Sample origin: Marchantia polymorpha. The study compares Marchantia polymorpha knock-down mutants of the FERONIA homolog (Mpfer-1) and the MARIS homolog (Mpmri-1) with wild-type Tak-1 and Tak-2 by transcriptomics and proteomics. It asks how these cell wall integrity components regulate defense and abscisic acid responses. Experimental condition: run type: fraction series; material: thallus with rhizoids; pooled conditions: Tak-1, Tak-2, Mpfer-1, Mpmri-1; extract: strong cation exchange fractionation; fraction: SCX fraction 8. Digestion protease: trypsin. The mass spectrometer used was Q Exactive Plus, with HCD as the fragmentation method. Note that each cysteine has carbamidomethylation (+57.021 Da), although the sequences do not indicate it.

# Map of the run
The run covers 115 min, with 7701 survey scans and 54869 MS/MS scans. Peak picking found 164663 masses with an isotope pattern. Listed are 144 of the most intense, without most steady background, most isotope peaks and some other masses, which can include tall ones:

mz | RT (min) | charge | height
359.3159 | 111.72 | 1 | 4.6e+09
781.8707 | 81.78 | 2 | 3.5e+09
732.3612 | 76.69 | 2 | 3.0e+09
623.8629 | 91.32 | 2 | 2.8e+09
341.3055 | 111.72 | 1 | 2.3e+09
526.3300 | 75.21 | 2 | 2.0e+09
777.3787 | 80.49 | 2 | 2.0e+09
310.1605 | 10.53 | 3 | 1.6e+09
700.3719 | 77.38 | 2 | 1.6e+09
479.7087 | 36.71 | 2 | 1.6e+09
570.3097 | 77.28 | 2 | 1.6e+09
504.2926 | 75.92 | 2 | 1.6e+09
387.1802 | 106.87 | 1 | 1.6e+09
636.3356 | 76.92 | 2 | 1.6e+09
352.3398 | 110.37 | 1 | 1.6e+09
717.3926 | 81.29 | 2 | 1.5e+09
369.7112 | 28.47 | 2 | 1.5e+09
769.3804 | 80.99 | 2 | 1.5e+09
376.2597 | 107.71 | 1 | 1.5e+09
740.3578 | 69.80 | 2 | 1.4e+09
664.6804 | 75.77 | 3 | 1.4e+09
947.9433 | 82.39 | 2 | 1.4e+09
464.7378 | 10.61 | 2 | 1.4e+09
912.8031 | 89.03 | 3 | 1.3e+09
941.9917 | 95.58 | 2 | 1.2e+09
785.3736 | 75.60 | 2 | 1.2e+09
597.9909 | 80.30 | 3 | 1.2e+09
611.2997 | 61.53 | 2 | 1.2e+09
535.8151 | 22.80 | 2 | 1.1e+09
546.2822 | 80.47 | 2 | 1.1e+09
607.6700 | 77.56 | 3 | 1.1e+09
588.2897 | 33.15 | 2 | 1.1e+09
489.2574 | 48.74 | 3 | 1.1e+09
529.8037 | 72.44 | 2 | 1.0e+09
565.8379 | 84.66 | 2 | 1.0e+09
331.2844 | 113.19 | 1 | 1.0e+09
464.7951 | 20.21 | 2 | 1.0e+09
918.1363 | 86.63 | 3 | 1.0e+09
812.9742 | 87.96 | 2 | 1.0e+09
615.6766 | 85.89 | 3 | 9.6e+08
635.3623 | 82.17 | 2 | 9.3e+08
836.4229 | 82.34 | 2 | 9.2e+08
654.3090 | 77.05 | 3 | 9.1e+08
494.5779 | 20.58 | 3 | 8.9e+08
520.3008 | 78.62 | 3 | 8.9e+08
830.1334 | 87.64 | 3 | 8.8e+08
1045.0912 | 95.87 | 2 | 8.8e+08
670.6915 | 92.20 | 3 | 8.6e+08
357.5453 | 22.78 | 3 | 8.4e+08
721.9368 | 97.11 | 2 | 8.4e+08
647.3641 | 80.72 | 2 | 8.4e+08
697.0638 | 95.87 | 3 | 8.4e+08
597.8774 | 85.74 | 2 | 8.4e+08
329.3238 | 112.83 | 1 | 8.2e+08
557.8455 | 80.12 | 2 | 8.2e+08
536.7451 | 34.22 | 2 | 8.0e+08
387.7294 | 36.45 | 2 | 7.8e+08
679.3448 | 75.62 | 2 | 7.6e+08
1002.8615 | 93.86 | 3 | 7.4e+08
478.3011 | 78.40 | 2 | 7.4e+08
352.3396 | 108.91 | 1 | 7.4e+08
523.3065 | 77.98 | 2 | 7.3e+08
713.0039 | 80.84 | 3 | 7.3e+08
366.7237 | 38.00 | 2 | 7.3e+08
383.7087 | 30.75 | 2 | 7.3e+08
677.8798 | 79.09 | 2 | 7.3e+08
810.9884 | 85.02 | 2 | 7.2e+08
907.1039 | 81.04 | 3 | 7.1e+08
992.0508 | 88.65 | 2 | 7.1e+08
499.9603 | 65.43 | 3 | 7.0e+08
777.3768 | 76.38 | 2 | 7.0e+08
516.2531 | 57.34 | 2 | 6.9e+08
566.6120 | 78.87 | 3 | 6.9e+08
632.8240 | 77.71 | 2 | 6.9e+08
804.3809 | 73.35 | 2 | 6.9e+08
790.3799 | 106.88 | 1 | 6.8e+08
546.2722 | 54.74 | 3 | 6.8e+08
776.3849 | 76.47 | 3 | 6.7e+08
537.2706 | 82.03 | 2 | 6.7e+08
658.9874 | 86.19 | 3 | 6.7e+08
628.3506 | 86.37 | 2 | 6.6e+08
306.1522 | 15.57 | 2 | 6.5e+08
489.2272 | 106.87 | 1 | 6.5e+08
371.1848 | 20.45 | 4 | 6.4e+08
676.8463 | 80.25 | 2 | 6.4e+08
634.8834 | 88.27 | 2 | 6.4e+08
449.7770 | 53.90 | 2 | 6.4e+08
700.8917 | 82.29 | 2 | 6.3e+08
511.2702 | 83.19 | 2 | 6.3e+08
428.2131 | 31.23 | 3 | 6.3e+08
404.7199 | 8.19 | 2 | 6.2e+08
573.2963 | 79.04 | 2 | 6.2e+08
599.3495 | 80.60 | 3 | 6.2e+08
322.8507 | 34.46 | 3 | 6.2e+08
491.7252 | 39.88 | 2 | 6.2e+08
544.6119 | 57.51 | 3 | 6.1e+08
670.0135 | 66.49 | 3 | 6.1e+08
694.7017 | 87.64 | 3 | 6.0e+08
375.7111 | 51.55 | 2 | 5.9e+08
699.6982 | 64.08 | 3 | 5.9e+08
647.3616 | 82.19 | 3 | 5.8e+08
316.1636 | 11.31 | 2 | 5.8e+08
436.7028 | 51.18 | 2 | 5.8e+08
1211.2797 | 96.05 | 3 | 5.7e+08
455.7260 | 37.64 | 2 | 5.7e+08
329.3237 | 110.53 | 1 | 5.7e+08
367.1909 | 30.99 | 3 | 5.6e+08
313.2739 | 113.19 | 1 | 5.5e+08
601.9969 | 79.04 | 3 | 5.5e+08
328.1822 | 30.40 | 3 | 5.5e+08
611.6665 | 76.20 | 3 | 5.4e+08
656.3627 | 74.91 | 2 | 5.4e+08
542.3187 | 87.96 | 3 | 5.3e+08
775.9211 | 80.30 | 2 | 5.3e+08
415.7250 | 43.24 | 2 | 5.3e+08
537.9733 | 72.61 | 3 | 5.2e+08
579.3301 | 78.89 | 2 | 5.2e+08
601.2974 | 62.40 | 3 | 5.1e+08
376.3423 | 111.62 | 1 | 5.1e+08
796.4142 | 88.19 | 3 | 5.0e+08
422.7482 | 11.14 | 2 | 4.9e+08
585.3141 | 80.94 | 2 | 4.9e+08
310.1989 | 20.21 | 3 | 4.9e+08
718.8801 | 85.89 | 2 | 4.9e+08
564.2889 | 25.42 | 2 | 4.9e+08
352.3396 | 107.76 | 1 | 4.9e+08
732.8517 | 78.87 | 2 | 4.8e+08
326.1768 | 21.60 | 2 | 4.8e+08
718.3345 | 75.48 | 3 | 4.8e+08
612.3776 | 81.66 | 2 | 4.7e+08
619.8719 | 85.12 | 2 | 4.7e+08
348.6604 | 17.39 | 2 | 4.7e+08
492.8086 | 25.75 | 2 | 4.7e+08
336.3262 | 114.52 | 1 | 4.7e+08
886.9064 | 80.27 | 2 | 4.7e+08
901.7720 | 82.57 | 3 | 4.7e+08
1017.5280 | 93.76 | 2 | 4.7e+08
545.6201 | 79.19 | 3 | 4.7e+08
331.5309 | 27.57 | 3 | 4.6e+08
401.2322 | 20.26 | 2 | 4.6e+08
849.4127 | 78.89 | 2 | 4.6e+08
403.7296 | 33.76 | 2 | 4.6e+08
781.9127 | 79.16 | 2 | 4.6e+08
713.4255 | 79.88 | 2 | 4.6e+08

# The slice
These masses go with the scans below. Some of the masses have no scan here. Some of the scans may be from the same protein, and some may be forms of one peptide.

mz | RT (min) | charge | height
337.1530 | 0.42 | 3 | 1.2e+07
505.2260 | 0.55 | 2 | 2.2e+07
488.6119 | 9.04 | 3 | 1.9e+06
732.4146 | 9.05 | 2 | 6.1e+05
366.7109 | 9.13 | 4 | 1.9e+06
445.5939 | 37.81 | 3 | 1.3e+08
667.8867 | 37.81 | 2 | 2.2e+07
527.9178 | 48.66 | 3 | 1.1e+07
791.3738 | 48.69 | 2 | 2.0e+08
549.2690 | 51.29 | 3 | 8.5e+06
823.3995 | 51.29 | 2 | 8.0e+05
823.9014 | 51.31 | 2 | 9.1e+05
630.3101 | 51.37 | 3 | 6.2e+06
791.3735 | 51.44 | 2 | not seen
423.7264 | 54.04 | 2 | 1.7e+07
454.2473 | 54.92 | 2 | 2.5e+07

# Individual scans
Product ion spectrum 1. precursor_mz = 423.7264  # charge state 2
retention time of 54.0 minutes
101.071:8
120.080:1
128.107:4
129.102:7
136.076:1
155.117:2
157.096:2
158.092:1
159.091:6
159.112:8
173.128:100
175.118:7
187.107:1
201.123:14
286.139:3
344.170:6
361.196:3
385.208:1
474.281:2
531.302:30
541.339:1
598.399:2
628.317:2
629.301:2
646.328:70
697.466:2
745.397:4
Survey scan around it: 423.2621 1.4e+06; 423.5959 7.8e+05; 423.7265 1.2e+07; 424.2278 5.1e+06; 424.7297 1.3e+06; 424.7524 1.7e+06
Candidate: TVDGLWR [99%]
Fragment matches:
158.092	y1-NH3
159.091	immonium W
173.128	a2
175.118	y1
201.123	b2
286.139	internal DGL
344.170	y2-NH3
361.196	y2
385.208	internal VDGL
474.281	y3
531.302	y4
628.317	y5-H2O
629.301	y5-NH3
646.328	y5
745.397	y6

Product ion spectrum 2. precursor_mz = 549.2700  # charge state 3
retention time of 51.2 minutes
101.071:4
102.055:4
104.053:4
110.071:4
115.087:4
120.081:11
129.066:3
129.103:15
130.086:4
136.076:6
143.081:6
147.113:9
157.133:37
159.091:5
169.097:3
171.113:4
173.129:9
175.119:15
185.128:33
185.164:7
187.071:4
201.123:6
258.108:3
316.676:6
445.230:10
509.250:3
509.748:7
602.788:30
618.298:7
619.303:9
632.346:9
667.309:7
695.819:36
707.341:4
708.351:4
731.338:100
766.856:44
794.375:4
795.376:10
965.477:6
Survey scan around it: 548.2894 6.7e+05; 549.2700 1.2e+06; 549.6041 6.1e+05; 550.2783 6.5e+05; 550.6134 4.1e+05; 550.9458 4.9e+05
Candidate: LAAGEWEAADAETRR [99%]
Fragment matches:
101.071	internal AG-CO
102.055	immonium E
115.087	internal AA-CO
129.066	internal AG
143.081	internal AA
157.133	a2
159.091	immonium W
175.119	y1
185.128	b2
187.071	internal GE
258.108	internal AGE
316.676	y5^2
445.230	y8^2
509.748	y9^2
602.788	y10^2
632.346	y5
667.309	y11^2
695.819	y12^2
731.338	y13^2
766.856	y14^2

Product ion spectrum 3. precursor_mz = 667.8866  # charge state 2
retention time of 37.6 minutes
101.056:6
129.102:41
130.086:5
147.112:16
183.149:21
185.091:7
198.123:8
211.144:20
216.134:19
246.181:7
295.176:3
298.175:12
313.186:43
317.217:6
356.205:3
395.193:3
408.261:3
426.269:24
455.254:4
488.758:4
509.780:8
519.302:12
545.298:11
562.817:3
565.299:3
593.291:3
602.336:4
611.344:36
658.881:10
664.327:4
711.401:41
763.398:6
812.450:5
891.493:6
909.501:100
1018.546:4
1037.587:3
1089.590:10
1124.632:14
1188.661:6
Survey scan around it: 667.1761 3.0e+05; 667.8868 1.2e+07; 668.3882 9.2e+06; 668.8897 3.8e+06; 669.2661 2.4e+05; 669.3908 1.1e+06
Candidate: LPSKPTPPAEAVK [99%]
Fragment matches:
129.102	y1-H2O
130.086	y1-NH3
147.112	y1
183.149	a2
185.091	internal PS
198.123	internal SK-H2O
211.144	b2
216.134	internal SK
246.181	y2
295.176	internal PSK-H2O
298.175	b3
313.186	internal PSK
317.217	y3
356.205	y7^2
395.193	internal PPAE
408.261	b4-H2O
426.269	b4
455.254	y9^2
509.780	b10^2
519.302	y10^2
545.298	b11^2
562.817	y11^2
565.299	internal PPAEAV
593.291	internal PTPPAE
602.336	y12-H2O^2
611.344	y12^2
658.881	precursor-H2O^2
711.401	y7
812.450	y8
891.493	y9-H2O
909.501	y9
1018.546	b10
1037.587	y10
1089.590	b11
1124.632	y11
1188.661	b12

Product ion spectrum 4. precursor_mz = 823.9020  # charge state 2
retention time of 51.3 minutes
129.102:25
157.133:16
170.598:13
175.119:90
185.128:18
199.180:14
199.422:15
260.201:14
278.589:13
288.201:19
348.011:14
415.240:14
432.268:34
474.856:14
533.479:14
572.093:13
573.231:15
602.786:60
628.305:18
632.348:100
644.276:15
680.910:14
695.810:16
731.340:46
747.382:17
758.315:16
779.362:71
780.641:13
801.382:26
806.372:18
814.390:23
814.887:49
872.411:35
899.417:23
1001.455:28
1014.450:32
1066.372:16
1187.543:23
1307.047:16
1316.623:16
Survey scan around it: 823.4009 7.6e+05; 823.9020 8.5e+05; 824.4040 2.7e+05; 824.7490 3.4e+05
Candidate: LAAGEWEAADAETRR as its M+1 isotope [99%]
Fragment matches:
157.133	a2
175.119	y1
185.128	b2
415.240	y3-NH3
432.268	y3
602.786	y10^2
628.305	b6
632.348	y5
695.810	y12^2
731.340	y13^2
747.382	y6
801.382	y7-NH3
814.390	precursor-H2O^2
814.887	precursor-NH3^2
872.411	y8-NH3
899.417	b9
1001.455	y9-NH3
1014.450	b10
1187.543	y10-NH3

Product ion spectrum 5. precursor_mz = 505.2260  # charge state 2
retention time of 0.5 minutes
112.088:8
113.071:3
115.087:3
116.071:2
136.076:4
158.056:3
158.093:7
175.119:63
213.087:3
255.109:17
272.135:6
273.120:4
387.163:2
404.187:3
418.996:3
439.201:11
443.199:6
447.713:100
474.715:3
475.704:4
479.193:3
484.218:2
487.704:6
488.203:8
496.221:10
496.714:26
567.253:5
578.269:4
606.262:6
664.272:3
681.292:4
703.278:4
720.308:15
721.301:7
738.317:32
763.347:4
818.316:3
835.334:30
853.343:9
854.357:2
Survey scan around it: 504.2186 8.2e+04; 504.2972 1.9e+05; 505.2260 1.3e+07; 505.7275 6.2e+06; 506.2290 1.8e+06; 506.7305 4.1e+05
Candidate: DRGNYNDR [99%]
Fragment matches:
112.088	immonium R-NH3
136.076	immonium Y
158.093	y1-NH3
175.119	y1
255.109	b2-NH3
272.135	b2
273.120	y2-NH3
387.163	y3-NH3
404.187	y3
439.201	y7-NH3^2
443.199	b4
447.713	y7^2
496.221	precursor-H2O^2
496.714	precursor-NH3^2
567.253	y4
578.269	a5
606.262	b5
664.272	y5-NH3
681.292	y5
703.278	b6-NH3
720.308	b6
738.317	y6
835.334	b7

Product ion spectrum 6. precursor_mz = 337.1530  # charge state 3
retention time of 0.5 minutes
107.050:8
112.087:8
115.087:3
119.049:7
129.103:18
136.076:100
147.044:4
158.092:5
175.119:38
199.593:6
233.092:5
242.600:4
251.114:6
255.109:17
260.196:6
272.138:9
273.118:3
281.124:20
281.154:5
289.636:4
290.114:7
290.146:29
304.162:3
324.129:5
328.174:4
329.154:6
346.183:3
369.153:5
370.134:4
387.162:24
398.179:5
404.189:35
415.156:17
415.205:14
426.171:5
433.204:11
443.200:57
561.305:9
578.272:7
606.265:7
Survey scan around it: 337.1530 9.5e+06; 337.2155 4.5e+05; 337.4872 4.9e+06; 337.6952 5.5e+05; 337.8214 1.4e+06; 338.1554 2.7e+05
Same neutral mass as scan 5, at another charge and at about the same time. The peaks in common include that scan's b2, b4, b5, y1 and y3.
Candidate: DRGNYNDR [99%]
Fragment matches:
112.087	immonium R-NH3
136.076	immonium Y
158.092	y1-NH3
175.119	y1
255.109	b2-NH3
272.138	b2
273.118	y2-NH3
290.146	y2
328.174	internal RGN
329.154	b3
387.162	y3-NH3
404.189	y3
415.205	a4
426.171	b4-NH3
443.200	b4
578.272	a5
606.265	b5

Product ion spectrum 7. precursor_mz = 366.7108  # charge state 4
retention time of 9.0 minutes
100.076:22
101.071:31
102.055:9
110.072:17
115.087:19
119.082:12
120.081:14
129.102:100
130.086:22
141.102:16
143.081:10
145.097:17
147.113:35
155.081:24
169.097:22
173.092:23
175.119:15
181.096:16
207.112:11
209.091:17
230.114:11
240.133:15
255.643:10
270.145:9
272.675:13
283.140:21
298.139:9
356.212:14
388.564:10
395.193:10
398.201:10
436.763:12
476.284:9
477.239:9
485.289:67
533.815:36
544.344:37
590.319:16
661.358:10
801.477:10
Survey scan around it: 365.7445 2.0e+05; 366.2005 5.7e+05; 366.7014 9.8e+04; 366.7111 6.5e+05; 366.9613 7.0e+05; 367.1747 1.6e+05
Candidate: ATQPPPAEKPATKK [99%]
Fragment matches:
101.071	immonium Q
102.055	immonium E
129.102	y1-H2O
130.086	y1-NH3
141.102	internal PA-CO
145.097	a2
147.113	y1
155.081	b2-H2O
169.097	internal PA
173.092	b2
230.114	internal TQ
270.145	internal PAT
272.675	y5^2
283.140	b3-H2O
298.139	internal PAE
356.212	y10^3
388.564	y11^3
395.193	internal PPAE
398.201	b4
436.763	y8^2
476.284	y9-H2O^2
485.289	y9^2
533.815	y10^2
544.344	y5
801.477	y7

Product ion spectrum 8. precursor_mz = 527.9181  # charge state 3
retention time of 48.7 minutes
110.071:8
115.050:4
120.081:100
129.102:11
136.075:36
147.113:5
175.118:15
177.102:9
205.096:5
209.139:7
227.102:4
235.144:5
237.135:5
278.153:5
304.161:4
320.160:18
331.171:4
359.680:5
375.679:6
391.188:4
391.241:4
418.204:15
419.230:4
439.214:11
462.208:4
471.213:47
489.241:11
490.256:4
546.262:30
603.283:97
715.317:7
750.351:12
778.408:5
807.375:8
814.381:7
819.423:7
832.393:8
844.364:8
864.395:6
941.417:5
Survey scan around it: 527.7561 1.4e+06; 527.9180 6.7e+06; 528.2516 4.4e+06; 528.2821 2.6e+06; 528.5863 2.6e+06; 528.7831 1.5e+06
Candidate: VGYVAGGGGGGFGGANER [99%]
Fragment matches:
115.050	internal GG
120.081	immonium F
129.102	a2
136.075	immonium Y
175.118	y1
177.102	internal GF-CO
205.096	internal GF
304.161	y2
320.160	b3
375.679	y7^2
418.204	y3
419.230	b4
489.241	y4
546.262	y5
603.283	y6
750.351	y7
807.375	y8
814.381	b11-H2O
832.393	b11
864.395	y9

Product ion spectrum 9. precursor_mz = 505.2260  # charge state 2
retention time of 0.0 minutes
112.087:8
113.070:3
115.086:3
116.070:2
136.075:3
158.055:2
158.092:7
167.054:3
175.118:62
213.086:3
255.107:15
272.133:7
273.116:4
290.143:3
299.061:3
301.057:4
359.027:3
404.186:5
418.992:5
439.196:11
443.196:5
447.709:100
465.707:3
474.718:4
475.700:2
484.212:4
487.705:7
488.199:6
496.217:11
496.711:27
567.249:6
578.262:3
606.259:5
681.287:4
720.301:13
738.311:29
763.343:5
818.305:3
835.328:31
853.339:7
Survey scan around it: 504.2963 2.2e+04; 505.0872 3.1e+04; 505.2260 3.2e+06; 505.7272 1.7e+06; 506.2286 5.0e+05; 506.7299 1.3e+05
Same precursor as scan 5. Shared peaks include scan 5's b6, b7, y1, y3, y4, y5, y6 and y7^2.
Candidate: DRGNYNDR [99%]
Fragment matches:
112.087	immonium R-NH3
136.075	immonium Y
158.092	y1-NH3
175.118	y1
255.107	b2-NH3
272.133	b2
273.116	y2-NH3
290.143	y2
404.186	y3
439.196	y7-NH3^2
443.196	b4
447.709	y7^2
496.217	precursor-H2O^2
496.711	precursor-NH3^2
567.249	y4
578.262	a5
606.259	b5
681.287	y5
720.301	b6
738.311	y6
818.305	b7-NH3
835.328	b7

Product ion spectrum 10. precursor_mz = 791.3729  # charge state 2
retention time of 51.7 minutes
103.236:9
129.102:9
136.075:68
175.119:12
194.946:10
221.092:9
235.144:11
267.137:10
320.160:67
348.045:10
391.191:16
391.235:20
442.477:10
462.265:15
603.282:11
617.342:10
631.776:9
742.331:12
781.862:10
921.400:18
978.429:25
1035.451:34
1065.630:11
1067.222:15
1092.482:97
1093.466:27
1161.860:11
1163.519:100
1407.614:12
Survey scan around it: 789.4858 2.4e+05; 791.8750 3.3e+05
Same neutral mass as scan 8, at another charge, but 3 min later. The peaks in common include scan 8's b3, y1 and y6.
Candidate: VGYVAGGGGGGFGGANER [90%]
Fragment matches:
129.102	a2
136.075	immonium Y
175.119	y1
221.092	internal GY
320.160	b3
603.282	y6
921.400	y10
978.429	y11
1035.451	y12
1092.482	y13
1163.519	y14
1407.614	b17

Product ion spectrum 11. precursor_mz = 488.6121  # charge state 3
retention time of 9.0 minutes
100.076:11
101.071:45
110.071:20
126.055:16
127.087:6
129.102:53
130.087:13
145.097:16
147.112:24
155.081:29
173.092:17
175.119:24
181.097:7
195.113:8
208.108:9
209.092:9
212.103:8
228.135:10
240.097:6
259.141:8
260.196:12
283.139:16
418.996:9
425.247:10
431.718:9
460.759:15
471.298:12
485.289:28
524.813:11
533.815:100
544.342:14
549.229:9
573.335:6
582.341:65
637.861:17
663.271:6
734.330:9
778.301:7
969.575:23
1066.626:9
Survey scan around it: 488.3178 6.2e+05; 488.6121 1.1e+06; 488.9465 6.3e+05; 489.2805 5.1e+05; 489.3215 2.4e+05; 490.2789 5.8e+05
Same neutral mass as scan 7, in a different charge state and at about the same time. The peaks in common include that scan's b2, y1, y5, y9^2 and y10^2.
Candidate: ATQPPPAEKPATKK [90%]
Fragment matches:
101.071	immonium Q
129.102	y1-H2O
130.087	y1-NH3
145.097	a2
147.112	y1
155.081	b2-H2O
173.092	b2
195.113	internal PP
283.139	b3-H2O
485.289	y9^2
524.813	y10-H2O^2
533.815	y10^2
544.342	y5
573.335	y11-H2O^2
582.341	y11^2
637.861	y12-NH3^2
969.575	y9
1066.626	y10

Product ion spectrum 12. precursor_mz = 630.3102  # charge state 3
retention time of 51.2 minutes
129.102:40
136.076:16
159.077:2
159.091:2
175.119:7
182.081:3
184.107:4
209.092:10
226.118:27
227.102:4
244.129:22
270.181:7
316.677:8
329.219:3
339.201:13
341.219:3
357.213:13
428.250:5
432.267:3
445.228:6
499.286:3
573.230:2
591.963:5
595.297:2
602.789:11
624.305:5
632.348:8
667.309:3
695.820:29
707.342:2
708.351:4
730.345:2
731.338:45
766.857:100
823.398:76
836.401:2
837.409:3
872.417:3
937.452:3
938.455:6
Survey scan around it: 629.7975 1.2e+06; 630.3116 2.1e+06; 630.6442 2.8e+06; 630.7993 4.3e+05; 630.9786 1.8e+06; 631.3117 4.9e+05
Relative to scan 2, the neutral mass is about 243.12 Da heavier. Shared peaks include scan 2's y5, y5^2, y8^2, y10^2, y11^2, y12^2, y13^2 and y14^2. Shifted by that mass: scan 2's b2 to 428.250 (b4 here).
Candidate: DKLAAGEWEAADAETRR [99%]
Fragment matches:
159.091	immonium W
175.119	y1
226.118	b2-H2O
227.102	b2-NH3
244.129	b2
316.677	y5^2
329.219	a3
339.201	b3-H2O
357.213	b3
428.250	b4
432.267	y3
445.228	y8^2
499.286	b5
591.963	y16^3
602.789	y10^2
624.305	precursor-H2O^3
632.348	y5
667.309	y11^2
695.820	y12^2
730.345	y6-NH3
731.338	y13^2
766.857	y14^2
823.398	y15^2
872.417	y8-NH3

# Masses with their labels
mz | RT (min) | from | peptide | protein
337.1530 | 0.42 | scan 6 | DRGNYNDR | Hyaluronan/mRNA-binding protein domain-containing protein (A0AAF6B6A8)
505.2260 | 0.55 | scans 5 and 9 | DRGNYNDR | Hyaluronan/mRNA-binding protein domain-containing protein (A0AAF6B6A8)
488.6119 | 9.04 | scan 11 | ATQPPPAEKPATKK | Hyaluronan/mRNA-binding protein domain-containing protein (A0AAF6B6A8)
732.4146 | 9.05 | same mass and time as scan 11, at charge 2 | ATQPPPAEKPATKK | Hyaluronan/mRNA-binding protein domain-containing protein (A0AAF6B6A8)
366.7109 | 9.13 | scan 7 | ATQPPPAEKPATKK | Hyaluronan/mRNA-binding protein domain-containing protein (A0AAF6B6A8)
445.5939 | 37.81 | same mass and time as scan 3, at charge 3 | LPSKPTPPAEAVK | Hyaluronan/mRNA-binding protein domain-containing protein (A0AAF6B6A8)
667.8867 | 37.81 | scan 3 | LPSKPTPPAEAVK | Hyaluronan/mRNA-binding protein domain-containing protein (A0AAF6B6A8)
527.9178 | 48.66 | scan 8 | VGYVAGGGGGGFGGANER | Hyaluronan/mRNA-binding protein domain-containing protein (A0AAF6B6A8)
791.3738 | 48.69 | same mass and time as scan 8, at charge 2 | VGYVAGGGGGGFGGANER | Hyaluronan/mRNA-binding protein domain-containing protein (A0AAF6B6A8)
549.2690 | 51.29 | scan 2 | LAAGEWEAADAETRR | GUN4-like domain-containing protein (A0A176VE75)
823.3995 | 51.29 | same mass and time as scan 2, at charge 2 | LAAGEWEAADAETRR | GUN4-like domain-containing protein (A0A176VE75)
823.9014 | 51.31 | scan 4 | LAAGEWEAADAETRR as its M+1 isotope | GUN4-like domain-containing protein (A0A176VE75)
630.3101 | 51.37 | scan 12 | DKLAAGEWEAADAETRR | GUN4-like domain-containing protein (A0A176VE75)
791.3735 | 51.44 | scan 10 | VGYVAGGGGGGFGGANER | Hyaluronan/mRNA-binding protein domain-containing protein (A0AAF6B6A8)
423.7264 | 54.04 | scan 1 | TVDGLWR | GUN4-like domain-containing protein (A0A176VE75)
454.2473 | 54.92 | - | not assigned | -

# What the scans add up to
- Scans 1, 2, 4 and 12: 3 peptides of GUN4-like domain-containing protein (AXG93_3507s1200, A0A176VE75). These scans cover residues 71-87 and 118-124 of its 294 residues.
- Scans 3, 5, 6, 7, 8, 9, 10 and 11: 4 peptides of Hyaluronan/mRNA-binding protein domain-containing protein (Mp_4g04410, A0AAF6B6A8). These scans cover residues 25-38, 52-64, 108-115 and 131-148 of its 419 residues.